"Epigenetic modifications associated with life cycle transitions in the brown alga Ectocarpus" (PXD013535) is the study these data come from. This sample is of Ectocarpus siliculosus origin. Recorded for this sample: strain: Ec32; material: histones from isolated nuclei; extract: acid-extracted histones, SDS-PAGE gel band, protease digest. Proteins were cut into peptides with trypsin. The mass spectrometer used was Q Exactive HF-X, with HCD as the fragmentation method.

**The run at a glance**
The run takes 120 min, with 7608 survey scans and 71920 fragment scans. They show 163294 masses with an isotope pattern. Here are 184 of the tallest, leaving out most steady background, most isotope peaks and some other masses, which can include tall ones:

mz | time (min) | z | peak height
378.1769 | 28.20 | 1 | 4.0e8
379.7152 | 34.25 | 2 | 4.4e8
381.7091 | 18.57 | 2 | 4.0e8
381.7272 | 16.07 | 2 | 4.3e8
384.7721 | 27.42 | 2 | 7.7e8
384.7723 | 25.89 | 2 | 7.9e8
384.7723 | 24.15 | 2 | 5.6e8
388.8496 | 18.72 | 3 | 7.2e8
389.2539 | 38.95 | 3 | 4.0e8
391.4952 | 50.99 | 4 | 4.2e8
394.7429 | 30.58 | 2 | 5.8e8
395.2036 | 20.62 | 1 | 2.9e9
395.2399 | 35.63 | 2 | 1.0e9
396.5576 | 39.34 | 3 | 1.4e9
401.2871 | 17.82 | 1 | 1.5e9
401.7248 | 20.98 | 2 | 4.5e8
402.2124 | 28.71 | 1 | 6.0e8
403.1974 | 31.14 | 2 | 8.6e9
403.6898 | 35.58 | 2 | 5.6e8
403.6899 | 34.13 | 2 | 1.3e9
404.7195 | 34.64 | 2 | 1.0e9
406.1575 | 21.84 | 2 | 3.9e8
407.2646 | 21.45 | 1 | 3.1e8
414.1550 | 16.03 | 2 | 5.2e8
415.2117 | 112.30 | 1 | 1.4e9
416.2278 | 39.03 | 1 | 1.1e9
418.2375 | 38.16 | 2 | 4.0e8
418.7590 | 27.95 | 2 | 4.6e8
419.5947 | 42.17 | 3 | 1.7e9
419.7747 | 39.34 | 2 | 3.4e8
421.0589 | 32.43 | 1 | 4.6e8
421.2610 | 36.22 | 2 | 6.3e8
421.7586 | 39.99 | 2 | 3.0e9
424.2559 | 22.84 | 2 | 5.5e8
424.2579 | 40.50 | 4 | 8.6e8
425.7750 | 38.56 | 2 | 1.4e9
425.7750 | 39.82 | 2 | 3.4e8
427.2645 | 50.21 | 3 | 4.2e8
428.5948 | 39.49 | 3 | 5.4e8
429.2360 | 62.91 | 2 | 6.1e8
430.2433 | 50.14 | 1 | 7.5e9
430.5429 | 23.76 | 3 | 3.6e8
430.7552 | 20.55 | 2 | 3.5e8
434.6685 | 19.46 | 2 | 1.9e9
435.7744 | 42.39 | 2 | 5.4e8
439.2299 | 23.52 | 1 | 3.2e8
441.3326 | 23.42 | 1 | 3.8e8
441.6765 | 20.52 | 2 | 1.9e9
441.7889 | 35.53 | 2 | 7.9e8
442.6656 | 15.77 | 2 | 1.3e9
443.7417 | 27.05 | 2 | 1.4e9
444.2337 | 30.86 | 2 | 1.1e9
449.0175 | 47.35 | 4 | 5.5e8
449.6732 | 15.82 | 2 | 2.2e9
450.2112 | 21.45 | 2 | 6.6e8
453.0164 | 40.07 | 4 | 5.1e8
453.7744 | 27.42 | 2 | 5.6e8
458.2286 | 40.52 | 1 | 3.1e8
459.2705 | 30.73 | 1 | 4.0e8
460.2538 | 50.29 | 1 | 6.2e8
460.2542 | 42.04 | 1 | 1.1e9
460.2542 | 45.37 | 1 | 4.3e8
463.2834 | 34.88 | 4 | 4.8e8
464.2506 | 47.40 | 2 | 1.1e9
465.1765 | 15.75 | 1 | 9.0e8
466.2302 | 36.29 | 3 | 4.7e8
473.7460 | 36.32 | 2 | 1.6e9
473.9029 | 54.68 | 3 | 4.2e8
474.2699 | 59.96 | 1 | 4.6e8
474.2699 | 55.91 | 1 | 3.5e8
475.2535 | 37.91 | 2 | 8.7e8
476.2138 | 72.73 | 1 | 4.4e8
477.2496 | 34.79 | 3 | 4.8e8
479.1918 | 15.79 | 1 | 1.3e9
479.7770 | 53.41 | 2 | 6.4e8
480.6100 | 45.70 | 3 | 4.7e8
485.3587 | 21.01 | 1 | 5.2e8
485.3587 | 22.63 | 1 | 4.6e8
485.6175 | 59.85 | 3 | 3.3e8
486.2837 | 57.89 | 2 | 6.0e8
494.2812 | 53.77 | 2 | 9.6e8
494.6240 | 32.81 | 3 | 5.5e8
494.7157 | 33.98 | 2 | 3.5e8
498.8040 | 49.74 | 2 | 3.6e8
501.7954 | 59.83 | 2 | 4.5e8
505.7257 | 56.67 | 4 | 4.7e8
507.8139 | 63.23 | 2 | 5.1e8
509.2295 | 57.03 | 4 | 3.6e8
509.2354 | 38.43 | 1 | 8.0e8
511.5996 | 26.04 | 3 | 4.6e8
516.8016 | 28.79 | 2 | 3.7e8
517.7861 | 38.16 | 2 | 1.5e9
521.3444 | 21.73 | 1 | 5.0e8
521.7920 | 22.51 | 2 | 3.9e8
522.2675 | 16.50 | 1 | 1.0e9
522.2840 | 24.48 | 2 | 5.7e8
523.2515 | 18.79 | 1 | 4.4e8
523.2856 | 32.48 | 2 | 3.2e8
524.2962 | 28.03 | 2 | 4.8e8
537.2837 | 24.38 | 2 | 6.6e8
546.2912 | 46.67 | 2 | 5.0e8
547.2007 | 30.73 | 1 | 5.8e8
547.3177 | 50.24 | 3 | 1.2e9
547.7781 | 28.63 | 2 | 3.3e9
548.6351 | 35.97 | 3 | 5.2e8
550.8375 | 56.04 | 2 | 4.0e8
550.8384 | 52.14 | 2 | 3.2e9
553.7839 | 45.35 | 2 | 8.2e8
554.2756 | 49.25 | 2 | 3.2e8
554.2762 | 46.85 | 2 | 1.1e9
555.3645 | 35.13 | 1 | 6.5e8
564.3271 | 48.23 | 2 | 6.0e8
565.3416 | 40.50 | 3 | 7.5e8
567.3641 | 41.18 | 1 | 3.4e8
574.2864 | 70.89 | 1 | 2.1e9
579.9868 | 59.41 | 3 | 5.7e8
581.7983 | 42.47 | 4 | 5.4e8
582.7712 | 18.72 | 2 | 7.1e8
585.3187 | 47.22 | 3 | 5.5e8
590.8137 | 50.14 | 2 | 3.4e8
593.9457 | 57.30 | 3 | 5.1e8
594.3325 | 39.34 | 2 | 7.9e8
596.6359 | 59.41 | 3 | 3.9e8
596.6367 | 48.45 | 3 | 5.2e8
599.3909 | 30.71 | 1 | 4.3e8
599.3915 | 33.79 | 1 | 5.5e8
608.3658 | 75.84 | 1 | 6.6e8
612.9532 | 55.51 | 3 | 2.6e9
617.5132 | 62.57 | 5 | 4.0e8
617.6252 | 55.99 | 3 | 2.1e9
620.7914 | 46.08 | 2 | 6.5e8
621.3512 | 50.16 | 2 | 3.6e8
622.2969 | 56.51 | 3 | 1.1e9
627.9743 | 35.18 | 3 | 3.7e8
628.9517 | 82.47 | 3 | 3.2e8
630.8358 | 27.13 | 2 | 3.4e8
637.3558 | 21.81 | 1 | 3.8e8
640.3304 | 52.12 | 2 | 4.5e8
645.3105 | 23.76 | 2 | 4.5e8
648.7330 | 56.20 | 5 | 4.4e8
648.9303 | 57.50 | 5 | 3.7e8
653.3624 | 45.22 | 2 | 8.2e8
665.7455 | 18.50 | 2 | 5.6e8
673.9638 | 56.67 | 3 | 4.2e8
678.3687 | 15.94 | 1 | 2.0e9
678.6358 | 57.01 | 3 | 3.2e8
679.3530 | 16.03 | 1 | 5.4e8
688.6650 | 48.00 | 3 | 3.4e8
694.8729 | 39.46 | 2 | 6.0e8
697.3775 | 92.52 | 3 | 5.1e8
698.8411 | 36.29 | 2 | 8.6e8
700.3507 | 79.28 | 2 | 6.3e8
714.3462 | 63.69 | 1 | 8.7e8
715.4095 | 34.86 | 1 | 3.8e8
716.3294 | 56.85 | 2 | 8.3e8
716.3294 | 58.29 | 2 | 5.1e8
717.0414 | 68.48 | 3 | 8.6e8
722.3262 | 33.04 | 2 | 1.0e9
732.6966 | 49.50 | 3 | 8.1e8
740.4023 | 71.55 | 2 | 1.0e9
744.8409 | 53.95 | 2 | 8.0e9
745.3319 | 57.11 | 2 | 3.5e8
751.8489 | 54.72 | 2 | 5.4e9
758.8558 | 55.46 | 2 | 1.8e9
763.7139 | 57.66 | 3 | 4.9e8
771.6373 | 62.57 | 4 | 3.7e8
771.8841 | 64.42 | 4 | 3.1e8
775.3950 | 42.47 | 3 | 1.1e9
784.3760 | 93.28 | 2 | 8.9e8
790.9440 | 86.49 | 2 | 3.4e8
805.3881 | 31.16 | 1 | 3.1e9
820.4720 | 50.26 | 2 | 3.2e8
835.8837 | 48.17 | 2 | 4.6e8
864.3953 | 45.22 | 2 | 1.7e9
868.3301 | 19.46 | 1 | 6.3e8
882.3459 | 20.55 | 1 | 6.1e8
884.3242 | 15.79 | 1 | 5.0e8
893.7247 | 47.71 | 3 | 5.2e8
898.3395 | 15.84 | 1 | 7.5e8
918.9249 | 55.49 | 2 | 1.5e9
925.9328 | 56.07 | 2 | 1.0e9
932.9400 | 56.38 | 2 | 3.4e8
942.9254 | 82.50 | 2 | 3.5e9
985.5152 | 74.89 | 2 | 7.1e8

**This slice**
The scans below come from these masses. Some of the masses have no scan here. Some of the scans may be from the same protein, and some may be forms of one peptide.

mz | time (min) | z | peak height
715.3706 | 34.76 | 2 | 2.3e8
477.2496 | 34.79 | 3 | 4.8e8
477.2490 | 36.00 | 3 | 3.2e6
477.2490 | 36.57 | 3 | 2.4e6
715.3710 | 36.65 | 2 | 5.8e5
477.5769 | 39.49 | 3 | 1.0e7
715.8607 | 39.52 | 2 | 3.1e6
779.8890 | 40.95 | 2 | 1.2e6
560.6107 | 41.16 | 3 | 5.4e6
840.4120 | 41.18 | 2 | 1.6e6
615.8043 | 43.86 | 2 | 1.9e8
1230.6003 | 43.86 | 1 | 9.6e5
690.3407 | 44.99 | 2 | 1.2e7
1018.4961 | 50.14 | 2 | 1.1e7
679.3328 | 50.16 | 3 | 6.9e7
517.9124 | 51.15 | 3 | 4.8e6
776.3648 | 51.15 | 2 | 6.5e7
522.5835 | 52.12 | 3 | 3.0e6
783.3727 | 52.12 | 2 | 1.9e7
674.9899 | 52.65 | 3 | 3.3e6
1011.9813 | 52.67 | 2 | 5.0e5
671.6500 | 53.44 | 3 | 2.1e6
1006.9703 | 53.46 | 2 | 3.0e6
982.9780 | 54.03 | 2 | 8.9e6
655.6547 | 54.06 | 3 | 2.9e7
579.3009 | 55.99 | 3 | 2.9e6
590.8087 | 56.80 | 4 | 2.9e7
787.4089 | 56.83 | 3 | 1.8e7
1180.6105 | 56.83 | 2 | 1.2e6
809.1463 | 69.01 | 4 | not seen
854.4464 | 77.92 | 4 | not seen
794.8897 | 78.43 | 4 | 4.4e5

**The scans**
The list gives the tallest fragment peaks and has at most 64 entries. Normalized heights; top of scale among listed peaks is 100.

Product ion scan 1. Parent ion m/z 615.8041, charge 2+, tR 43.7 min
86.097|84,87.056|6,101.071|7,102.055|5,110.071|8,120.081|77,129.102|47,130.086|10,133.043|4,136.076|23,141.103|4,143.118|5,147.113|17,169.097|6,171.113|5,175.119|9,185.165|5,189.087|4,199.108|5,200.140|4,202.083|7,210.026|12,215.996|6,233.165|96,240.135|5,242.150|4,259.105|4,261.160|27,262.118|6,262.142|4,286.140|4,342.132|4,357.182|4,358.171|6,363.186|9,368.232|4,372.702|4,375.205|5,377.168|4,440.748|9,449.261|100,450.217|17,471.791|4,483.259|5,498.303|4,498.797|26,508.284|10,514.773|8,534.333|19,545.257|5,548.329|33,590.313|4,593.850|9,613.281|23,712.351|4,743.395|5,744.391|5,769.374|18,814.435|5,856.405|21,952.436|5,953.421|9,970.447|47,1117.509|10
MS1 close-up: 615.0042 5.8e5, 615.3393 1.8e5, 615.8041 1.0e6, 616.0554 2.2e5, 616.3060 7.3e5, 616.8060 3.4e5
Suggested sequence: LFNSGVYSTDK
P(correct): 0.99
Matched peaks: 147.113 (y1+); 262.142 (y2+); 363.186 (y3+); 450.217 (y4+); 613.281 (y5+); 712.351 (y6+); 769.374 (y7+); 856.405 (y8+); 970.447 (y9+); 1117.509 (y10+); 261.160 (b2+); 375.205 (b3+); 129.102 (y1-H2O+); 130.086 (y1-NH3+); 953.421 (y9-NH3+); 358.171 (b3-NH3+); 952.436 (b9-NH3+); 233.165 (a2+); 189.087 (int. ST); 202.083 (int. NS); 259.105 (int. NSG); 262.118 (int. FN); 86.097 (imm(L/I)); 87.056 (imm(N)); 120.081 (imm(F)); 136.076 (imm(Y))

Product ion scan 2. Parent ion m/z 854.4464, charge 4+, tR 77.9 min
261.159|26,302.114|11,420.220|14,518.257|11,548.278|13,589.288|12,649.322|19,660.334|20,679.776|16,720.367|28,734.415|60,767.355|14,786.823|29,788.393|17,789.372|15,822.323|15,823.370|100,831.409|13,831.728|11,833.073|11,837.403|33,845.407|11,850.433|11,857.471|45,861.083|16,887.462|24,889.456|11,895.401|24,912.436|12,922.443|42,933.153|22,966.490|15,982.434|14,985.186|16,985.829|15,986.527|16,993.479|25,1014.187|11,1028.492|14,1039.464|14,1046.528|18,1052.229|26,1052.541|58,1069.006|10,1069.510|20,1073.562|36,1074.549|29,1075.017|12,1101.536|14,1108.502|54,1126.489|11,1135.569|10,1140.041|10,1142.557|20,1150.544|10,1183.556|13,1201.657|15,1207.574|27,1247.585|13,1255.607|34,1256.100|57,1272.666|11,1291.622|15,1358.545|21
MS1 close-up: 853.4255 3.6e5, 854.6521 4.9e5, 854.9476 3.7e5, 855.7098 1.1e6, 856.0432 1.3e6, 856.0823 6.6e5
Suggested sequence: LFNSGVYSTDKAKFAEAEALAKSVVQAAGAGDAK
P(correct): 0.90
Matched peaks: 518.257 (y6+); 589.288 (y7+); 660.334 (y8+); 788.393 (y9+); 887.462 (y10+); 986.527 (y11+); 1073.562 (y12+); 1201.657 (y13+); 933.153 (y28+++); 985.186 (y30+++); 1014.187 (y31+++); 261.159 (b2+); 966.490 (b28+++)

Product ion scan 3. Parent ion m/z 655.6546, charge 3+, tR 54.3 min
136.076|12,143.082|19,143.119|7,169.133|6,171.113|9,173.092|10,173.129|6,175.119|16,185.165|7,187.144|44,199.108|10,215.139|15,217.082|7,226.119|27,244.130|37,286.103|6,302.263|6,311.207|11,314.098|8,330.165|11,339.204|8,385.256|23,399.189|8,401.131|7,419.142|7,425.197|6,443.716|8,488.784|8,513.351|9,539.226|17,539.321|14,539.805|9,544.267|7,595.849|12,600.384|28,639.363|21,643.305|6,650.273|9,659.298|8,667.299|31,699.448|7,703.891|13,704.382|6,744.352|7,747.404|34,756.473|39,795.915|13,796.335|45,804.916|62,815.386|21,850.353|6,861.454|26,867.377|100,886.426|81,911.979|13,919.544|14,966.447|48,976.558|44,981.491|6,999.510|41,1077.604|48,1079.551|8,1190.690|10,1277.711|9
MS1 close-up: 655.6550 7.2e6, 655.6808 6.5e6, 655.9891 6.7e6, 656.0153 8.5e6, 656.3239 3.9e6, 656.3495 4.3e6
Suggested sequence: GAVDKGDTAAIVAEQNCFR
P(correct): 0.99
Matched peaks: 175.119 (y1+); 425.197 (y3+); 667.299 (y5+); 796.335 (y6+); 867.377 (y7+); 966.447 (y8+); 643.305 (b7+); 744.352 (b8+); 815.386 (b9+); 886.426 (b10+); 443.716 (b10++); 999.510 (b11+); 650.273 (y5-NH3+); 850.353 (y7-NH3+); 399.189 (b9-H2O++); 981.491 (b11-H2O+); 226.119 (int. TAA-H2O); 244.130 (int. TAA)

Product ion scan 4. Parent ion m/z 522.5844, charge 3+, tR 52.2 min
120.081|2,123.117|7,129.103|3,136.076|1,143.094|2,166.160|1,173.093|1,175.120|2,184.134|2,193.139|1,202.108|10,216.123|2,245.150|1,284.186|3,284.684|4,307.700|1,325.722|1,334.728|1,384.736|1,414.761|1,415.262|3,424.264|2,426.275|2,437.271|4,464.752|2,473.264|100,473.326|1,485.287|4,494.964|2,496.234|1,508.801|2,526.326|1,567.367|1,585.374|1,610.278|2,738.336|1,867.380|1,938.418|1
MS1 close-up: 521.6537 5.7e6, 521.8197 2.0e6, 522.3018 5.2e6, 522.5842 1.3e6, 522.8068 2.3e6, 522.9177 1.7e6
Suggested sequence: GDTAAIVAEQNC(cam)FR(me)
P(correct): 0.90
Matched peaks: 496.234 (y3+); 610.278 (y4+); 738.336 (y5+); 867.380 (y6+); 938.418 (y7+); 120.081 (imm(F))

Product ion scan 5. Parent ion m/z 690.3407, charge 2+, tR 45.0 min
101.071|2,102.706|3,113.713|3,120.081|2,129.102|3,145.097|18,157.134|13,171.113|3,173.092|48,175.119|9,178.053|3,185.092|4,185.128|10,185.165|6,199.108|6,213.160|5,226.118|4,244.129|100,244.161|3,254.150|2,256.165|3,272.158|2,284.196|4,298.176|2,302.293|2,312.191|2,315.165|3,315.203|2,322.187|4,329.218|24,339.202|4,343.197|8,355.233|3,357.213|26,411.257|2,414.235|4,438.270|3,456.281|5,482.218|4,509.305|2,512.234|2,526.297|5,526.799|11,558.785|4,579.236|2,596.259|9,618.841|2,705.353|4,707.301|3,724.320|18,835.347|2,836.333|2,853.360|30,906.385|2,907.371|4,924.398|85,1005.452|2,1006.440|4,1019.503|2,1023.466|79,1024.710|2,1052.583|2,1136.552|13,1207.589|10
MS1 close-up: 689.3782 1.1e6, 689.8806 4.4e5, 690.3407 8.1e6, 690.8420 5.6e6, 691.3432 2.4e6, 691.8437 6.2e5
Suggested sequence: TAAIVAEQNC(cam)FR
P(correct): 0.99
Matched peaks: 175.119 (y1+); 322.187 (y2+); 482.218 (y3+); 596.259 (y4+); 724.320 (y5+); 853.360 (y6+); 924.398 (y7+); 1023.466 (y8+); 512.234 (y8++); 1136.552 (y9+); 1207.589 (y10+); 173.092 (b2+); 244.129 (b3+); 357.213 (b4+); 456.281 (b5+); 579.236 (y4-NH3+); 835.347 (y6-H2O+); 836.333 (y6-NH3+); 906.385 (y7-H2O+); 907.371 (y7-NH3+); 1005.452 (y8-H2O+); 1006.440 (y8-NH3+); 226.118 (b3-H2O+); 339.202 (b4-H2O+); 438.270 (b5-H2O+); 509.305 (b6-H2O+); 145.097 (a2+); 329.218 (a4+); 157.134 (int. AI-CO); 171.113 (int. VA); 185.128 (int. AI); 185.165 (int. IV-CO); 213.160 (int. IV); 256.165 (int. AAI); 284.196 (int. AIV); 355.233 (int. AAIV); 101.071 (imm(Q)); 120.081 (imm(F))

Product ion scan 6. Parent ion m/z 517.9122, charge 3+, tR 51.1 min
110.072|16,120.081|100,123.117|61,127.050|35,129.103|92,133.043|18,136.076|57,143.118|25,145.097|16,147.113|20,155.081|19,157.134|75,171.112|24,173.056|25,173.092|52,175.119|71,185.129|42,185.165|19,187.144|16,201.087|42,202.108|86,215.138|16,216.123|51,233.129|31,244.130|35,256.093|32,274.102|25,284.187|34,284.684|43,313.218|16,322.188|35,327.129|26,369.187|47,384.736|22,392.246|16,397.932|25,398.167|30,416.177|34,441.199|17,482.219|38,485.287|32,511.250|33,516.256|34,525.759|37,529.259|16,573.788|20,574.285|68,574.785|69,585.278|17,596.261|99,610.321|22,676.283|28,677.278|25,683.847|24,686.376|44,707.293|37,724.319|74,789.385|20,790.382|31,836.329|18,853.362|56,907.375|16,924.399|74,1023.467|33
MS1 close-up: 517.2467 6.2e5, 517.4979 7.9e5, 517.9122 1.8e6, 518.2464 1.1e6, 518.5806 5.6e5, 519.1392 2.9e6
Relative to scan 4, this peptide measures about 14.02 Da lighter. Moved by the same mass: scan 4's y3+ to 482.219, y4+ to 596.261, y5+ to 724.319, y6+ to 853.362, y7+ to 924.399.
Suggested sequence: GDTAAIVAEQNC(cam)FR
P(correct): 0.99
Matched peaks: 175.119 (y1+); 322.188 (y2+); 482.219 (y3+); 596.261 (y4+); 724.319 (y5+); 853.362 (y6+); 924.399 (y7+); 1023.467 (y8+); 173.056 (b2+); 274.102 (b3+); 416.177 (b5+); 529.259 (b6+); 707.293 (y5-NH3+); 836.329 (y6-NH3+); 907.375 (y7-NH3+); 256.093 (b3-H2O+); 327.129 (b4-H2O+); 398.167 (b5-H2O+); 511.250 (b6-H2O+); 610.321 (b7-H2O+); 244.130 (int. TAA); 120.081 (imm(F)); 133.043 (imm(C(cam)))

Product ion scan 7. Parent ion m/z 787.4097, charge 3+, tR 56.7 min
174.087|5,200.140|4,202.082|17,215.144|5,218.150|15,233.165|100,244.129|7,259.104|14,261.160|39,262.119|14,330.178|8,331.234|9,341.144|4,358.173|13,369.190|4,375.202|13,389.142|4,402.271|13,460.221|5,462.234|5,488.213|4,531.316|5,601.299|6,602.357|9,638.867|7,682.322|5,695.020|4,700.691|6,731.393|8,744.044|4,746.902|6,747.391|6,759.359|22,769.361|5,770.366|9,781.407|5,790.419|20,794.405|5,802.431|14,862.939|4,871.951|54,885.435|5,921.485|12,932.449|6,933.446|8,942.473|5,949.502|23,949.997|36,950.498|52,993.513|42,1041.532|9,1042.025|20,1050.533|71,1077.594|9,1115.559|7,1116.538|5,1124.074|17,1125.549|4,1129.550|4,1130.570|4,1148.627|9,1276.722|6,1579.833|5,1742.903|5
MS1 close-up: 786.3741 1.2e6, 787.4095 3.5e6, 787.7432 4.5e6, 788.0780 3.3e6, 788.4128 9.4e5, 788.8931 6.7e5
Against scan 1, this peptide measures about 1129.61 Da heavier. Shared peaks include that scan's b2+ and b3+. Moved by the same mass: that scan's y1+ to 1276.722 (y12+ here), y4+ to 1579.833 (y15+ here), y5+ to 1742.903 (y16+ here).
Suggested sequence: LFNSGVYSTDKAKFAEAEALAK
P(correct): 0.99
Matched peaks: 218.150 (y2+); 331.234 (y3+); 402.271 (y4+); 531.316 (y5+); 602.357 (y6+); 731.393 (y7+); 802.431 (y8+); 949.502 (y9+); 1077.594 (y10+); 1148.627 (y11+); 1276.722 (y12+); 638.867 (y12++); 746.902 (y14++); 1579.833 (y15+); 790.419 (y15++); 1742.903 (y16+); 871.951 (y16++); 921.485 (y17++); 949.997 (y18++); 993.513 (y19++); 1050.533 (y20++); 700.691 (y20+++); 1124.074 (y21++); 261.160 (b2+); 375.202 (b3+); 462.234 (b4+); 200.140 (y2-H2O+); 862.939 (y16-H2O++); 1041.532 (y20-H2O++); 1042.025 (y20-NH3++); 1115.559 (y21-NH3++); 358.173 (b3-NH3+); 601.299 (b6-NH3+); 233.165 (a2+); 781.407 (precursor-H2O+++); 174.087 (int. NS-CO); 202.082 (int. NS); 244.129 (int. DK); 259.104 (int. NSG); 262.119 (int. FN); 950.498 (y18++ M+1)

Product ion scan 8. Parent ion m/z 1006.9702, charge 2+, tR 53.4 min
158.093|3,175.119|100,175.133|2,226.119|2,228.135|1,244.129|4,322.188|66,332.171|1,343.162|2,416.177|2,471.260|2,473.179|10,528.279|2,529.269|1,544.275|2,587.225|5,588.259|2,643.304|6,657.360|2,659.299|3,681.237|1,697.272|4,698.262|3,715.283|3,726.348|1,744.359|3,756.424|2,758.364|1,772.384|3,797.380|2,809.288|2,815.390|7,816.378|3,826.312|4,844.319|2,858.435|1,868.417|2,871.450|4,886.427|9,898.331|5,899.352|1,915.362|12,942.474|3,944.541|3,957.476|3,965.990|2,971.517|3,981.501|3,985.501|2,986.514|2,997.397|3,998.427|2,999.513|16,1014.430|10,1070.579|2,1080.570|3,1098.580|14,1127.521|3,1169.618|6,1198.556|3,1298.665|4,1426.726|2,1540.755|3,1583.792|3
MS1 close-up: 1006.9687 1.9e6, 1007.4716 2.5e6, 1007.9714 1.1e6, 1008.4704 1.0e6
Relative to scan 3, this peptide measures about 47.98 Da heavier. Recurring here: that scan's b7+, b8+, b9+, b10+, b11+ and y1+. Moved by the same mass: scan 3's y3+ to 473.179, y5+ to 715.283, y6+ to 844.319, y7+ to 915.362, y8+ to 1014.430.
Suggested sequence: GAVDKGDTAAIVAEQNC(triox)FR
P(correct): 0.90
Matched peaks: 175.119 (y1+); 322.188 (y2+); 473.179 (y3+); 587.225 (y4+); 715.283 (y5+); 844.319 (y6+); 915.362 (y7+); 1014.430 (y8+); 1127.521 (y9+); 1198.556 (y10+); 228.135 (b3+); 343.162 (b4+); 471.260 (b5+); 528.279 (b6+); 643.304 (b7+); 744.359 (b8+); 815.390 (b9+); 886.427 (b10+); 999.513 (b11+); 1098.580 (b12+); 1169.618 (b13+); 1298.665 (b14+); 1426.726 (b15+); 1540.755 (b16+); 158.093 (y1-NH3+); 698.262 (y5-NH3+); 826.312 (y6-H2O+); 898.331 (y7-NH3+); 997.397 (y8-NH3+); 726.348 (b8-H2O+); 797.380 (b9-H2O+); 868.417 (b10-H2O+); 981.501 (b11-H2O+); 1080.570 (b12-H2O+); 858.435 (a10+); 971.517 (a11+); 1070.579 (a12+); 244.129 (int. DK); 416.177 (int. DKGD)

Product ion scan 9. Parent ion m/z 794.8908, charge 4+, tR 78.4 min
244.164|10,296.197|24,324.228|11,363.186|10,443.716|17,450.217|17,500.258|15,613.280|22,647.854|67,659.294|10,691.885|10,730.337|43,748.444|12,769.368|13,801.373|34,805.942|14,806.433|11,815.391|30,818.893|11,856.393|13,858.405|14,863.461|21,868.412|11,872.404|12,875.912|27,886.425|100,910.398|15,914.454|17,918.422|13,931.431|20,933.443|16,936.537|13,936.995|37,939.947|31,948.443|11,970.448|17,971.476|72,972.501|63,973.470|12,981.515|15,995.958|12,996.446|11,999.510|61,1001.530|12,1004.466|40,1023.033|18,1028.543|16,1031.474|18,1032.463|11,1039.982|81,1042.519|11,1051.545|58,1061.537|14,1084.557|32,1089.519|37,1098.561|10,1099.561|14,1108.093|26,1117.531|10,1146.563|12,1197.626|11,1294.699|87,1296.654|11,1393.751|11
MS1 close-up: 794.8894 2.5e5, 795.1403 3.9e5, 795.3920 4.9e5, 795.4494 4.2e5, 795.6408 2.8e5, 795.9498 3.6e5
Relative to scan 3, this peptide measures about 1211.59 Da heavier. Recurring here: that scan's b9+, b10+, b10++ and b11+.
Suggested sequence: GAVDKGDTAAIVAEQNCFRLFNSGVYSTDK
P(correct): 0.99
Matched peaks: 363.186 (y3+); 450.217 (y4+); 613.280 (y5+); 769.368 (y7+); 856.393 (y8+); 970.448 (y9+); 1117.531 (y10+); 818.893 (y14++); 875.912 (y15++); 939.947 (y16++); 1004.466 (y17++); 1039.982 (y18++); 1089.519 (y19++); 815.391 (b9+); 886.425 (b10+); 443.716 (b10++); 999.510 (b11+); 500.258 (b11++); 1098.561 (b12+); 931.431 (y16-NH3++); 995.958 (y17-NH3++); 1031.474 (y18-NH3++); 868.412 (b10-H2O+); 981.515 (b11-H2O+); 1099.561 (b12+ M+1)

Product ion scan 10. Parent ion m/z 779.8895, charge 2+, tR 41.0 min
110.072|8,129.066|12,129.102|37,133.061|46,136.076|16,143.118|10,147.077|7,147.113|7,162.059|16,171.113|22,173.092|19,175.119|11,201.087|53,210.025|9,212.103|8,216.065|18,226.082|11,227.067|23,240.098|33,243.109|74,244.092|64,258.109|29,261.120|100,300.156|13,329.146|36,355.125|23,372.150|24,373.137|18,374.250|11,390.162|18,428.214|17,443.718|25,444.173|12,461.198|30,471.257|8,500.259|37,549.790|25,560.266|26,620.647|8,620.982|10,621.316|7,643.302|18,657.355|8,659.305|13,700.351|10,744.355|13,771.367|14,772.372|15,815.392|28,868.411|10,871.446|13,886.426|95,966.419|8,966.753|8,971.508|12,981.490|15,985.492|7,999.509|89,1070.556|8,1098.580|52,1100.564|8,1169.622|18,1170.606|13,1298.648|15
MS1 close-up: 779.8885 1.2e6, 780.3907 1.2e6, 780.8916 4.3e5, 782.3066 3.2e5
Against scan 3, this peptide measures about 406.18 Da lighter. The peaks in common include that scan's b7+, b8+, b9+, b10+, b10++ and b11+. Moved by the same mass: scan 3's y5+ to 261.120 (y2+ here), y6+ to 390.162 (y3+ here), y7+ to 461.198 (y4+ here), y8+ to 560.266 (y5+ here).
Suggested sequence: GAVDKGDTAAIVAEQN
P(correct): 0.99
Matched peaks: 133.061 (y1+); 261.120 (y2+); 390.162 (y3+); 461.198 (y4+); 560.266 (y5+); 129.066 (b2+); 471.257 (b5+); 643.302 (b7+); 744.355 (b8+); 815.392 (b9+); 886.426 (b10+); 443.718 (b10++); 999.509 (b11+); 500.259 (b11++); 1098.580 (b12+); 549.790 (b12++); 1169.622 (b13+); 1298.648 (b14+); 243.109 (y2-H2O+); 244.092 (y2-NH3+); 372.150 (y3-H2O+); 373.137 (y3-NH3+); 444.173 (y4-NH3+); 868.411 (b10-H2O+); 981.490 (b11-H2O+); 771.367 (precursor-NH3++); 143.118 (int. AV-CO); 171.113 (int. AV); 173.092 (int. TA); 201.087 (int. AE); 240.098 (int. EQ-H2O); 258.109 (int. EQ); 300.156 (int. VAE); 329.146 (int. AEQ); 428.214 (int. VAEQ)

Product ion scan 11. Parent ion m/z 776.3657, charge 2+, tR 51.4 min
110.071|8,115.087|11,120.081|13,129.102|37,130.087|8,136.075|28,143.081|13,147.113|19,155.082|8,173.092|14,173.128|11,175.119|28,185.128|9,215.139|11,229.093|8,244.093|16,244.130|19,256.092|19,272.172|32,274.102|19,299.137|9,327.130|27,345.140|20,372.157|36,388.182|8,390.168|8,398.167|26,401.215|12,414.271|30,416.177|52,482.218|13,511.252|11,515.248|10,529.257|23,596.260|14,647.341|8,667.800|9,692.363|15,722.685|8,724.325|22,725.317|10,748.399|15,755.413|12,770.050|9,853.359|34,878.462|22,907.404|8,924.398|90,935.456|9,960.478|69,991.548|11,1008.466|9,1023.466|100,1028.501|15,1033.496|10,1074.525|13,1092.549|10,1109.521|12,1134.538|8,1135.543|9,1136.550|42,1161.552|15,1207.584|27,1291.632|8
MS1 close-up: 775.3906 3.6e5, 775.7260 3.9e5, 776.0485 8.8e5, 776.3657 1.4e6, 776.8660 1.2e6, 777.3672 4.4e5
Same neutral mass as scan 6, in a different charge state and at about the same time. Recurring here: that scan's b6+, y1+, y3+, y4+, y5+, y6+, y7+ and y8+.
Suggested sequence: GDTAAIVAEQNC(cam)FR
P(correct): 0.99
Matched peaks: 175.119 (y1+); 482.218 (y3+); 596.260 (y4+); 724.325 (y5+); 853.359 (y6+); 924.398 (y7+); 1023.466 (y8+); 1136.550 (y9+); 1207.584 (y10+); 274.102 (b3+); 345.140 (b4+); 416.177 (b5+); 529.257 (b6+); 256.092 (b3-H2O+); 327.130 (b4-H2O+); 398.167 (b5-H2O+); 511.252 (b6-H2O+); 388.182 (a5+); 155.082 (int. TA-H2O); 173.092 (int. TA); 185.128 (int. AI); 244.130 (int. TAA); 120.081 (imm(F))
Likely also present: AAQDKDRYEQELSVYDGPLK [z=3] - 143.081 (b2+); 147.113 (y1+); 414.271 (y4+); 692.363 (y6+); 878.462 (y8+); 991.548 (y9+)

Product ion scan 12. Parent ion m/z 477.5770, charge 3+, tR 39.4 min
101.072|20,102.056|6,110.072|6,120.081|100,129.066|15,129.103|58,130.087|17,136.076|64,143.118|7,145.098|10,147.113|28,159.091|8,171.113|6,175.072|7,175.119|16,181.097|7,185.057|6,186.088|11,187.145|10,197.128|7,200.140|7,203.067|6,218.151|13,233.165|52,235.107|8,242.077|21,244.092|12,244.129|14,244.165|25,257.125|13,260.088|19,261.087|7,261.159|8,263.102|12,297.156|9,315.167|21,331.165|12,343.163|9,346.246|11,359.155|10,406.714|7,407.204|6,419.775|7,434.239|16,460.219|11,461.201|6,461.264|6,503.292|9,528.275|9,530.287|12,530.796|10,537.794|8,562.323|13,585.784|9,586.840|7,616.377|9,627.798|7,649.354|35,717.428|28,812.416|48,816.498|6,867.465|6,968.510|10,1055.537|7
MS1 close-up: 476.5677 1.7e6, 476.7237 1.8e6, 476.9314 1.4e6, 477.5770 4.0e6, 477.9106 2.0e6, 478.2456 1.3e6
Against scan 7, the neutral mass is about 929.50 Da lighter. Recurring here: scan 7's b2+ and y2+. Moved by the same mass, divided by the ion's charge: that scan's y20++ to 585.784 (y11++ here).
Suggested sequence: LFN(deam)SGVYSTDKAK
P(correct): 0.99
Matched peaks: 147.113 (y1+); 218.151 (y2+); 346.246 (y3+); 461.264 (y4+); 562.323 (y5+); 649.354 (y6+); 812.416 (y7+); 406.714 (y7++); 968.510 (y9+); 1055.537 (y10+); 528.275 (y10++); 585.784 (y11++); 261.159 (b2+); 129.103 (y1-H2O+); 130.087 (y1-NH3+); 200.140 (y2-H2O+); 359.155 (b3-NH3+); 233.165 (a2+); 175.072 (int. N(deam)S-CO); 185.057 (int. N(deam)S-H2O); 203.067 (int. N(deam)S); 235.107 (int. FN(deam)-CO); 242.077 (int. N(deam)SG-H2O); 244.129 (int. DK); 260.088 (int. N(deam)SG); 263.102 (int. FN(deam)); 315.167 (int. DKA); 120.081 (imm(F)); 136.076 (imm(Y))

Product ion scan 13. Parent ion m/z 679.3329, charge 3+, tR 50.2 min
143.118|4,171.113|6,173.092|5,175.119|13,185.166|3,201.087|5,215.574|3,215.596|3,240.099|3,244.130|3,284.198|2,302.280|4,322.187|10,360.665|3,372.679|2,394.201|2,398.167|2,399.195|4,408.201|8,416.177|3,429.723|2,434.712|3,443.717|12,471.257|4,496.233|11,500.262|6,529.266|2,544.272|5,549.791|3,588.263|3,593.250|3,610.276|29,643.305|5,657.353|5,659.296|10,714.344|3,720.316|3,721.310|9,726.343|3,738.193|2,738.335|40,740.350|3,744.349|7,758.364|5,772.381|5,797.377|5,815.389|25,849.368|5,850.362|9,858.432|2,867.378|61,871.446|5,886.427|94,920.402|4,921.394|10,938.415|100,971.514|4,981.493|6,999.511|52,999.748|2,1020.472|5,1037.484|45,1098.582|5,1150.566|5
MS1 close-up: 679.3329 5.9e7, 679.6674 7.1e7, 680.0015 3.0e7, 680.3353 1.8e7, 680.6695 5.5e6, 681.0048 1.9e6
Relative to scan 3, this peptide measures about 71.03 Da heavier. The peaks in common include scan 3's b7+, b8+, b9+, b10+, b10++ and b11+. Moved by the same mass: scan 3's y3+ to 496.233, y5+ to 738.335, y6+ to 867.378, y7+ to 938.415, y8+ to 1037.484.
Suggested sequence: GAVDKGDTAAIVAEQNC(cam)FR(me)
P(correct): 0.99
Matched peaks: 496.233 (y3+); 610.276 (y4+); 738.335 (y5+); 867.378 (y6+); 938.415 (y7+); 1037.484 (y8+); 1150.566 (y9+); 471.257 (b5+); 643.305 (b7+); 744.349 (b8+); 372.679 (b8++); 815.389 (b9+); 408.201 (b9++); 886.427 (b10+); 443.717 (b10++); 999.511 (b11+); 500.262 (b11++); 1098.582 (b12+); 549.791 (b12++); 593.250 (y4-NH3+); 721.310 (y5-NH3+); 849.368 (y6-H2O+); 920.402 (y7-H2O+); 921.394 (y7-NH3+); 726.343 (b8-H2O+); 797.377 (b9-H2O+); 399.195 (b9-H2O++); 434.712 (b10-H2O++); 981.493 (b11-H2O+); 858.432 (a10+); 971.514 (a11+); 143.118 (int. AV-CO); 171.113 (int. AV); 173.092 (int. TA); 201.087 (int. AE); 244.130 (int. DK); 284.198 (int. AIV); 416.177 (int. DKGD)

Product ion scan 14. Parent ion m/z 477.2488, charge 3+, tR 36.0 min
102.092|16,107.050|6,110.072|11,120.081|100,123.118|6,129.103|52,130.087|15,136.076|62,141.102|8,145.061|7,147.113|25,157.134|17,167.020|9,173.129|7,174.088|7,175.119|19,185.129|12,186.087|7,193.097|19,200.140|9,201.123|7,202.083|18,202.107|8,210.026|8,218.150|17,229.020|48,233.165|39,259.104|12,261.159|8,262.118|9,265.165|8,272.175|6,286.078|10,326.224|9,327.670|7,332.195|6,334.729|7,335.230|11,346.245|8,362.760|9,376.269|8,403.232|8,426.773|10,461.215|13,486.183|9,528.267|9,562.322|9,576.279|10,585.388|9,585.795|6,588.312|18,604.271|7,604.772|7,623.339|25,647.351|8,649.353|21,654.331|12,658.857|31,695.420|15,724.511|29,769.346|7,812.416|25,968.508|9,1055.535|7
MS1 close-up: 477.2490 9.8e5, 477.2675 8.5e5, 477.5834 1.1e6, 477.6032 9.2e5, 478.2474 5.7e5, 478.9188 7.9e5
Against scan 12, the neutral mass is about 0.98 Da lighter. Shared peaks include scan 12's y2+, y3+, y5+, y6+, y7+, y9+, y10+ and y10++.
Suggested sequence: LFNSGVYSTDKAK
P(correct): 0.99
Matched peaks: 147.113 (y1+); 218.150 (y2+); 346.245 (y3+); 562.322 (y5+); 649.353 (y6+); 812.416 (y7+); 968.508 (y9+); 1055.535 (y10+); 528.267 (y10++); 261.159 (b2+); 129.103 (y1-H2O+); 130.087 (y1-NH3+); 200.140 (y2-H2O+); 201.123 (y2-NH3+); 233.165 (a2+); 259.104 (int. NSG); 120.081 (imm(F)); 136.076 (imm(Y))

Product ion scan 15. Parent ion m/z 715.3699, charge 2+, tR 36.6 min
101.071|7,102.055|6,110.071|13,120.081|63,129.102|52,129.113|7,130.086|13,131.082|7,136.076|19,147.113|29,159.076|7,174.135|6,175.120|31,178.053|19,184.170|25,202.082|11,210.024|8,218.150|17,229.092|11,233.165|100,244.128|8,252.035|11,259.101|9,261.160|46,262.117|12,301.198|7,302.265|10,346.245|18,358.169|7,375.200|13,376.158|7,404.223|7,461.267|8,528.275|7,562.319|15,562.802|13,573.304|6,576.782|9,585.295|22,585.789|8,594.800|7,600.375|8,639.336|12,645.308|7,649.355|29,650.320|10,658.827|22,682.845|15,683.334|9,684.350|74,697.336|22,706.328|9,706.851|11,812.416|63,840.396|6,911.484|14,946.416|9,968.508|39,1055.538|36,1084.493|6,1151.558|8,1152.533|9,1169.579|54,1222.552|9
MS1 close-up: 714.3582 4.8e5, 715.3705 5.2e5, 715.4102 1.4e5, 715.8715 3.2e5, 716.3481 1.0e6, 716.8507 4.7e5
The same neutral mass as scan 14, in a different charge state. Recurring here: that scan's y2+, y3+, y5+, y6+, y7+, y9+, y10+ and y10++.
Suggested sequence: LFNSGVYSTDKAK
P(correct): 0.99
Matched peaks: 147.113 (y1+); 218.150 (y2+); 346.245 (y3+); 461.267 (y4+); 562.319 (y5+); 649.355 (y6+); 812.416 (y7+); 911.484 (y8+); 968.508 (y9+); 1055.538 (y10+); 528.275 (y10++); 1169.579 (y11+); 585.295 (y11++); 658.827 (y12++); 261.160 (b2+); 375.200 (b3+); 1084.493 (b10+); 129.102 (y1-H2O+); 130.086 (y1-NH3+); 1151.558 (y11-H2O+); 576.782 (y11-NH3++); 650.320 (y12-NH3++); 233.165 (a2+); 706.851 (precursor-NH3++); 202.082 (int. NS); 244.128 (int. DK); 259.101 (int. NSG); 262.117 (int. FN); 358.169 (int. NSGV); 120.081 (imm(F)); 136.076 (imm(Y))

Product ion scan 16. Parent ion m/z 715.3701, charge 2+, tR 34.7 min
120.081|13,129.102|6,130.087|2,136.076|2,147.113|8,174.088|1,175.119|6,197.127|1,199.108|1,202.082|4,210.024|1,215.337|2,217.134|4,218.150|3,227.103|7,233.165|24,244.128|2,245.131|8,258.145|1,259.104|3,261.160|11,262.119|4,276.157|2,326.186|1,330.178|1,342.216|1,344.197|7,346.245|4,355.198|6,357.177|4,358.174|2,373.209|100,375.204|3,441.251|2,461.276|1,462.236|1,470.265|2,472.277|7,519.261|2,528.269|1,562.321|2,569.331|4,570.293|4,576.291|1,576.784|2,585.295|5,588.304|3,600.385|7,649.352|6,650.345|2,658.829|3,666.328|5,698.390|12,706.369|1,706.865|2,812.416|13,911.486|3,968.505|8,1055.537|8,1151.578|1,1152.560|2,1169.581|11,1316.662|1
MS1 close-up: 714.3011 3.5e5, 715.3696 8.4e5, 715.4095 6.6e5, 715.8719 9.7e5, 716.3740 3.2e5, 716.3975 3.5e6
The same precursor as scan 15, but 2 min earlier. Recurring here: that scan's y7+, y8+, y9+, y10+, y10++, y11+, y11++ and y12++.
Suggested sequence: LFNSGVYSTDKAK
P(correct): 0.99
Matched peaks: 147.113 (y1+); 218.150 (y2+); 346.245 (y3+); 461.276 (y4+); 562.321 (y5+); 649.352 (y6+); 812.416 (y7+); 911.486 (y8+); 968.505 (y9+); 1055.537 (y10+); 528.269 (y10++); 1169.581 (y11+); 585.295 (y11++); 1316.662 (y12+); 658.829 (y12++); 261.160 (b2+); 375.204 (b3+); 462.236 (b4+); 519.261 (b5+); 129.102 (y1-H2O+); 130.087 (y1-NH3+); 1151.578 (y11-H2O+); 1152.560 (y11-NH3+); 576.291 (y11-H2O++); 576.784 (y11-NH3++); 358.174 (b3-NH3+); 233.165 (a2+); 706.369 (precursor-H2O++); 244.128 (int. SGV); 259.104 (int. NSG); 120.081 (imm(F)); 136.076 (imm(Y)); 706.865 (precursor-H2O++ M+1)

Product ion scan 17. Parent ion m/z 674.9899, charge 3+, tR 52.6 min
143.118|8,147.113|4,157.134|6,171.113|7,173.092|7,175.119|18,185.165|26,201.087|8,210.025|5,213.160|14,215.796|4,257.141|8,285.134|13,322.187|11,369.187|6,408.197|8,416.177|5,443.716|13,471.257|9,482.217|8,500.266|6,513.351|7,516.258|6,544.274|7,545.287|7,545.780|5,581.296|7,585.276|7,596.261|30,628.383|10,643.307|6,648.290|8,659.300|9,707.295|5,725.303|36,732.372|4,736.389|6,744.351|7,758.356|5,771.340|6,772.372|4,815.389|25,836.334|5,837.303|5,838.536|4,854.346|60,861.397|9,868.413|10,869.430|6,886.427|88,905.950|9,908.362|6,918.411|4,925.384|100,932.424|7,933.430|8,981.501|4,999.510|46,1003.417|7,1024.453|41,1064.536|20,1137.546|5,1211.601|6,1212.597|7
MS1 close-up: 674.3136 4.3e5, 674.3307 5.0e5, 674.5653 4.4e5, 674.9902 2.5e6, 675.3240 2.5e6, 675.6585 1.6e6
Against scan 3, the neutral mass is about 58.01 Da heavier. Recurring here: scan 3's b7+, b8+, b9+, b10+, b10++, b11+ and y1+. Shifted by that mass: that scan's y5+ to 725.303, y6+ to 854.346, y7+ to 925.384, y8+ to 1024.453.
Suggested sequence: GAVDKGDTAAIVAEQ(deam)NC(cam)FR
P(correct): 0.98
Matched peaks: 175.119 (y1+); 322.187 (y2+); 482.217 (y3+); 596.261 (y4+); 725.303 (y5+); 854.346 (y6+); 925.384 (y7+); 1024.453 (y8+); 1137.546 (y9+); 471.257 (b5+); 643.307 (b7+); 744.351 (b8+); 815.389 (b9+); 408.197 (b9++); 886.427 (b10+); 443.716 (b10++); 999.510 (b11+); 836.334 (y6-H2O+); 908.362 (y7-NH3+); 868.413 (b10-H2O+); 981.501 (b11-H2O+); 143.118 (int. AV-CO); 171.113 (int. AV); 173.092 (int. TA); 185.165 (int. IV-CO); 201.087 (int. AE); 213.160 (int. IV); 416.177 (int. DKGD)

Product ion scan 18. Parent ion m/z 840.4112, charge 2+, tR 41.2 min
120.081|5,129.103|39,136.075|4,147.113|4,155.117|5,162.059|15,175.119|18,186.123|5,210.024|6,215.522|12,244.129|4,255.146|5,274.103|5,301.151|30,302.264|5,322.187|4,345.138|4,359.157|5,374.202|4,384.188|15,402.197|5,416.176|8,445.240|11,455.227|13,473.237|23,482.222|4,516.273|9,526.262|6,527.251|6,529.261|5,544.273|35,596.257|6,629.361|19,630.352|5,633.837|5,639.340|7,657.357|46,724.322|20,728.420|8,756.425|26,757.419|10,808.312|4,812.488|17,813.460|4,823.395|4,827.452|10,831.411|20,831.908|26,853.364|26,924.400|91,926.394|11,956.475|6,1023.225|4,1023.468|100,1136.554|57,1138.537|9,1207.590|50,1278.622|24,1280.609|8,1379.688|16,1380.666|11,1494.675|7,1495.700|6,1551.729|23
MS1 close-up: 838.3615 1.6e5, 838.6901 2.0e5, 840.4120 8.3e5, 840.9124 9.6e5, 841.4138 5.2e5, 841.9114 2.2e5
Relative to scan 11, this peptide measures about 128.09 Da heavier. The peaks in common include scan 11's y3+, y4+, y5+, y6+, y7+, y8+, y9+ and y10+. Moved by the same mass: that scan's b3+ to 402.197 (b4+ here), b4+ to 473.237 (b5+ here), b5+ to 544.273 (b6+ here), b6+ to 657.357 (b7+ here).
Suggested sequence: KGDTAAIVAEQNC(cam)FR
P(correct): 0.99
Matched peaks: 175.119 (y1+); 322.187 (y2+); 482.222 (y3+); 596.257 (y4+); 724.322 (y5+); 853.364 (y6+); 924.400 (y7+); 1023.468 (y8+); 1136.554 (y9+); 1207.590 (y10+); 1278.622 (y11+); 1379.688 (y12+); 1551.729 (y14+); 186.123 (b2+); 301.151 (b3+); 402.197 (b4+); 473.237 (b5+); 544.273 (b6+); 657.357 (b7+); 756.425 (b8+); 384.188 (b4-H2O+); 455.227 (b5-H2O+); 526.262 (b6-H2O+); 527.251 (b6-NH3+); 639.340 (b7-H2O+); 374.202 (a4+); 445.240 (a5+); 629.361 (a7+); 831.411 (precursor-H2O++); 831.908 (precursor-NH3++); 244.129 (int. TAA); 274.103 (int. GDT); 345.138 (int. GDTA); 359.157 (int. DTAA); 120.081 (imm(F))

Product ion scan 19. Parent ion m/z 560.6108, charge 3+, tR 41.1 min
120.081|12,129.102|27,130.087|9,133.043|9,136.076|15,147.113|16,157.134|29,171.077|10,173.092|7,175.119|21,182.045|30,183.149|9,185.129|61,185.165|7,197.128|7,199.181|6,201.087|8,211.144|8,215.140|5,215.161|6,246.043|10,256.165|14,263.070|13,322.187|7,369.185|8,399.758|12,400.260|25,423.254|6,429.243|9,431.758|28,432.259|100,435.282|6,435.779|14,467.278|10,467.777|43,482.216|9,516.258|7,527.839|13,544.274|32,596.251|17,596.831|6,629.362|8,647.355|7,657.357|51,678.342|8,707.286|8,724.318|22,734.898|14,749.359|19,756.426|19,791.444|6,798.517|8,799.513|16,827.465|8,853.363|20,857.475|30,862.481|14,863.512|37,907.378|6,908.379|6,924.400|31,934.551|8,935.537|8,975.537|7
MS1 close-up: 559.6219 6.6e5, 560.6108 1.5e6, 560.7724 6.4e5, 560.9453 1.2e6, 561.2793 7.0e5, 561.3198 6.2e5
The same neutral mass as scan 18, at another charge and at about the same time. Shared peaks include that scan's b7+, b8+, y1+, y2+, y3+, y5+, y6+ and y7+.
Suggested sequence: KGDTAAIVAEQNC(cam)FR
P(correct): 0.99
Matched peaks: 175.119 (y1+); 322.187 (y2+); 482.216 (y3+); 724.318 (y5+); 853.363 (y6+); 924.400 (y7+); 544.274 (b6+); 657.357 (b7+); 756.426 (b8+); 827.465 (b9+); 907.378 (y7-NH3+); 629.362 (a7+); 256.165 (int. AAI); 120.081 (imm(F)); 133.043 (imm(C(cam))); 908.379 (y7-NH3+ M+1)

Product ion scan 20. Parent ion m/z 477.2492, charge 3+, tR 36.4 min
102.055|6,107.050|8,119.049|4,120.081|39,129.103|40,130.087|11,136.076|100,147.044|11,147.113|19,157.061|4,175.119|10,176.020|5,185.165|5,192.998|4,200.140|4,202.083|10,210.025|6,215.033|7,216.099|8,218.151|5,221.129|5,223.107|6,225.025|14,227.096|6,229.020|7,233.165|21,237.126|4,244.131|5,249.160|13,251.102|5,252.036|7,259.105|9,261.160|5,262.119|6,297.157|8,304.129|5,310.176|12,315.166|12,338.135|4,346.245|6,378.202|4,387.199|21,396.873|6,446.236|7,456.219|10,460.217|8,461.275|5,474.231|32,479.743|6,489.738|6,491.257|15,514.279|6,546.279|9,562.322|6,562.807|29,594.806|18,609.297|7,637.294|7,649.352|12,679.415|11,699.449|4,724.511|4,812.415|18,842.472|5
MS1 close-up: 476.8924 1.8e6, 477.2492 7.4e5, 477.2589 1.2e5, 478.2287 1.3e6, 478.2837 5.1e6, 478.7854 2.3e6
Same neutral mass as scan 16, at another charge, but 2 min later. Recurring here: scan 16's b2+, y1+, y2+, y3+, y4+, y5+, y6+ and y7+.
Suggested sequence: LFNSGVYSTDKAK
P(correct): 0.99
Matched peaks: 147.113 (y1+); 218.151 (y2+); 346.245 (y3+); 461.275 (y4+); 562.322 (y5+); 649.352 (y6+); 812.415 (y7+); 261.160 (b2+); 129.103 (y1-H2O+); 130.087 (y1-NH3+); 200.140 (y2-H2O+); 233.165 (a2+); 244.131 (int. SGV); 259.105 (int. NSG); 315.166 (int. DKA); 120.081 (imm(F)); 136.076 (imm(Y))

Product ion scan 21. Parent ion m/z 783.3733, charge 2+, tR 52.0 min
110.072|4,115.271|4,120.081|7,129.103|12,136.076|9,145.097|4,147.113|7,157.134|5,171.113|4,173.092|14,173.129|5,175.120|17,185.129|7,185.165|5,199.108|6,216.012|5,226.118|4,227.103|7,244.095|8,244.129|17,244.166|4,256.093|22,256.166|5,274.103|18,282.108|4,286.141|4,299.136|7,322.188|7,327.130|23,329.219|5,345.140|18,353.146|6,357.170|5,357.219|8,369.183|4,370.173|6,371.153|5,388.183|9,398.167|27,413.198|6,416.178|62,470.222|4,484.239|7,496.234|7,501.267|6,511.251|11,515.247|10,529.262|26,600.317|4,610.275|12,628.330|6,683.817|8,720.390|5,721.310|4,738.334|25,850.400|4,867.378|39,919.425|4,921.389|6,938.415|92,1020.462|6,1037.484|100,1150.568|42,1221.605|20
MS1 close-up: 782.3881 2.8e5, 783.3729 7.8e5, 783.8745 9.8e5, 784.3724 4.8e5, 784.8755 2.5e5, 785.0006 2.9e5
Same neutral mass as scan 4, at another charge and at about the same time. Shared peaks include scan 4's y3+, y4+, y5+, y6+ and y7+.
Suggested sequence: GDTAAIVAEQNC(cam)FR(me)
P(correct): 0.99
Matched peaks: 496.234 (y3+); 610.275 (y4+); 738.334 (y5+); 867.378 (y6+); 938.415 (y7+); 1037.484 (y8+); 1150.568 (y9+); 1221.605 (y10+); 274.103 (b3+); 345.140 (b4+); 416.178 (b5+); 529.262 (b6+); 628.330 (b7+); 721.310 (y5-NH3+); 921.389 (y7-NH3+); 1020.462 (y8-NH3+); 256.093 (b3-H2O+); 327.130 (b4-H2O+); 398.167 (b5-H2O+); 511.251 (b6-H2O+); 388.183 (a5+); 501.267 (a6+); 145.097 (int. TA-CO); 157.134 (int. AI-CO); 171.113 (int. VA); 173.092 (int. TA); 185.129 (int. AI); 226.118 (int. TAA-H2O); 244.129 (int. TAA); 256.166 (int. AAI); 120.081 (imm(F))

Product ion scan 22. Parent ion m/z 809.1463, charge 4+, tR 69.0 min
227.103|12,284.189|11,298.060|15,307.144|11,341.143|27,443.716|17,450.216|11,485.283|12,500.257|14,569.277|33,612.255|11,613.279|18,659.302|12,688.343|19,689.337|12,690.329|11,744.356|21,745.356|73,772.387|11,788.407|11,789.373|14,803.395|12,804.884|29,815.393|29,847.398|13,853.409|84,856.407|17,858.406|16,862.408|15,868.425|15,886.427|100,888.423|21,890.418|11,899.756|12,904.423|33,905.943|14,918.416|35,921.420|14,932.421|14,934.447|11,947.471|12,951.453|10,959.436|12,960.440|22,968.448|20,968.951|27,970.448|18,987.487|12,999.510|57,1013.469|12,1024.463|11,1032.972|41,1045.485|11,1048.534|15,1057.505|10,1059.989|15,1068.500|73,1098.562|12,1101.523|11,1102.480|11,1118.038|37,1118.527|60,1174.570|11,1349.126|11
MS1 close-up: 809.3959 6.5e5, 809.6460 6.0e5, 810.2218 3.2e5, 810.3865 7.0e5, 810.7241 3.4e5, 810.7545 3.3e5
Against scan 9, the neutral mass is about 57.02 Da heavier. Shared peaks include scan 9's b10++, b11+, b11++, b12+, y4+, y5+, y8+ and y9+. Moved by the same mass, divided by the ion's charge: scan 9's y14++ to 847.398, y15++ to 904.423, y16++ to 968.448, y17++ to 1032.972, y18++ to 1068.500.
Suggested sequence: GAVDKGDTAAIVAEQNC(cam)FRLFNSGVYSTDK
P(correct): 0.90
Matched peaks: 450.216 (y4+); 613.279 (y5+); 307.144 (y5++); 856.407 (y8+); 970.448 (y9+); 847.398 (y14++); 904.423 (y15++); 968.448 (y16++); 1032.972 (y17++); 1068.500 (y18++); 1118.038 (y19++); 1174.570 (y20++); 744.356 (b8+); 815.393 (b9+); 886.427 (b10+); 443.716 (b10++); 999.510 (b11+); 500.257 (b11++); 1098.562 (b12+); 959.436 (y16-H2O++); 1024.463 (y17-NH3++); 1059.989 (y18-NH3++); 868.425 (b10-H2O+); 804.884 (precursor-NH3++++); 968.951 (y16++ M+1)

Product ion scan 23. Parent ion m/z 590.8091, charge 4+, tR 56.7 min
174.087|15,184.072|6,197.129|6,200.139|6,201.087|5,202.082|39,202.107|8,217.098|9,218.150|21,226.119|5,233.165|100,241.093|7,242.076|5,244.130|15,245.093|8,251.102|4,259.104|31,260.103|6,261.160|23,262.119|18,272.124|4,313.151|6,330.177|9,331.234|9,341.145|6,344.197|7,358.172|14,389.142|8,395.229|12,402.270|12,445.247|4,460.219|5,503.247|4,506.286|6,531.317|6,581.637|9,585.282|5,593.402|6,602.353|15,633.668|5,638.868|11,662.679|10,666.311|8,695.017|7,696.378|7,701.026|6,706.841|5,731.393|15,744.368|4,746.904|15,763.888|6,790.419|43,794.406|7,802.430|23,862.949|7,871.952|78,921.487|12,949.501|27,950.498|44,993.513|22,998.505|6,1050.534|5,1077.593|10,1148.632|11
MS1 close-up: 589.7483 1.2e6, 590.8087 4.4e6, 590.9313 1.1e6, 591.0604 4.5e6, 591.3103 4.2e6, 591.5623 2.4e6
Same neutral mass as scan 7, in a different charge state and at about the same time. Recurring here: that scan's y11+, y12++, y14++, y15++, y16++, y17++, y19++ and y20++.
Suggested sequence: LFNSGVYSTDKAKFAEAEALAK
P(correct): 0.99
Matched peaks: 218.150 (y2+); 331.234 (y3+); 402.270 (y4+); 531.317 (y5+); 602.353 (y6+); 731.393 (y7+); 802.430 (y8+); 949.501 (y9+); 1077.593 (y10+); 1148.632 (y11+); 638.868 (y12++); 696.378 (y13++); 746.904 (y14++); 790.419 (y15++); 871.952 (y16++); 581.637 (y16+++); 921.487 (y17++); 633.668 (y18+++); 993.513 (y19++); 662.679 (y19+++); 1050.534 (y20++); 261.160 (b2+); 200.139 (y2-H2O+); 862.949 (y16-H2O++); 358.172 (b3-NH3+); 233.165 (a2+); 174.087 (int. NS-CO); 184.072 (int. NS-H2O); 201.087 (int. AE); 202.082 (int. NS); 241.093 (int. NSG-H2O); 244.130 (int. DK); 251.102 (int. YS); 259.104 (int. NSG); 262.119 (int. FN); 272.124 (int. AEA)

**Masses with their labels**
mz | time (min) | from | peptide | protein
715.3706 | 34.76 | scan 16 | LFNSGVYSTDKAK | Imm downregulated 23 (D7G7Q2)
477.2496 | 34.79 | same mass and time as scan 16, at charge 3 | LFNSGVYSTDKAK | Imm downregulated 23 (D7G7Q2)
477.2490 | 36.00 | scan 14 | LFNSGVYSTDKAK | Imm downregulated 23 (D7G7Q2)
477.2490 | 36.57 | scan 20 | LFNSGVYSTDKAK | Imm downregulated 23 (D7G7Q2)
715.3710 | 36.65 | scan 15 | LFNSGVYSTDKAK | Imm downregulated 23 (D7G7Q2)
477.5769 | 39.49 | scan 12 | LFN(deam)SGVYSTDKAK | Imm downregulated 23 (D7G7Q2)
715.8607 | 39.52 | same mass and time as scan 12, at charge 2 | LFN(deam)SGVYSTDKAK | Imm downregulated 23 (D7G7Q2)
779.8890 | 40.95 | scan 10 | GAVDKGDTAAIVAEQN | Imm downregulated 23 (D7G7Q2)
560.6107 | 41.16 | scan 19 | KGDTAAIVAEQNC(cam)FR | Imm downregulated 23 (D7G7Q2)
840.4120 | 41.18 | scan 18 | KGDTAAIVAEQNC(cam)FR | Imm downregulated 23 (D7G7Q2)
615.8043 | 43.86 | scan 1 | LFNSGVYSTDK | Imm downregulated 23 (D7G7Q2)
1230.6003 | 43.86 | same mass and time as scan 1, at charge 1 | LFNSGVYSTDK | Imm downregulated 23 (D7G7Q2)
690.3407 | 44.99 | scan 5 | TAAIVAEQNC(cam)FR | Imm downregulated 23 (D7G7Q2)
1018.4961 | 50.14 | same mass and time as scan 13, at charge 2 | GAVDKGDTAAIVAEQNC(cam)FR(me) | Imm downregulated 23 (D7G7Q2)
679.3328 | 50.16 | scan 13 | GAVDKGDTAAIVAEQNC(cam)FR(me) | Imm downregulated 23 (D7G7Q2)
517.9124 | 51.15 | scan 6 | GDTAAIVAEQNC(cam)FR | Imm downregulated 23 (D7G7Q2)
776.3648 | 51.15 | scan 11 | GDTAAIVAEQNC(cam)FR | Imm downregulated 23 (D7G7Q2)
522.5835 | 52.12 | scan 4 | GDTAAIVAEQNC(cam)FR(me) | Imm downregulated 23 (D7G7Q2)
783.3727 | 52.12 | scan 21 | GDTAAIVAEQNC(cam)FR(me) | Imm downregulated 23 (D7G7Q2)
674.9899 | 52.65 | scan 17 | GAVDKGDTAAIVAEQ(deam)NC(cam)FR | Imm downregulated 23 (D7G7Q2)
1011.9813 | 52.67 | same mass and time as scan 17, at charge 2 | GAVDKGDTAAIVAEQ(deam)NC(cam)FR | Imm downregulated 23 (D7G7Q2)
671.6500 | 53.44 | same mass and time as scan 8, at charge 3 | GAVDKGDTAAIVAEQNC(triox)FR | Imm downregulated 23 (D7G7Q2)
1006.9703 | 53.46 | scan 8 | GAVDKGDTAAIVAEQNC(triox)FR | Imm downregulated 23 (D7G7Q2)
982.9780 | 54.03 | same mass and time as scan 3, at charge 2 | GAVDKGDTAAIVAEQNCFR | Imm downregulated 23 (D7G7Q2)
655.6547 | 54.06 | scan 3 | GAVDKGDTAAIVAEQNCFR | Imm downregulated 23 (D7G7Q2)
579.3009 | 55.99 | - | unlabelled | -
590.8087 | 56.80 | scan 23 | LFNSGVYSTDKAKFAEAEALAK | Imm downregulated 23 (D7G7Q2)
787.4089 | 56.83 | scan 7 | LFNSGVYSTDKAKFAEAEALAK | Imm downregulated 23 (D7G7Q2)
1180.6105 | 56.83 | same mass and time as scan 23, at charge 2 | LFNSGVYSTDKAKFAEAEALAK | Imm downregulated 23 (D7G7Q2)
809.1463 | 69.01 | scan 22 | GAVDKGDTAAIVAEQNC(cam)FRLFNSGVYSTDK | Imm downregulated 23 (D7G7Q2)
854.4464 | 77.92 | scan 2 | LFNSGVYSTDKAKFAEAEALAKSVVQAAGAGDAK | Imm downregulated 23 (D7G7Q2)
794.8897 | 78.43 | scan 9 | GAVDKGDTAAIVAEQNCFRLFNSGVYSTDK | Imm downregulated 23 (D7G7Q2)

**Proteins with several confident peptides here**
- Scans 1, 2, 3, 4, 5, 6, 7, 8, 9, 10, 11, 12, 13, 14, 15, 16, 17, 18, 19, 20, 21, 22 and 23: 10 peptides of Imm downregulated 23 (Esi_0085_0010, D7G7Q2). These scans cover residues 94-146 of its 192 residues.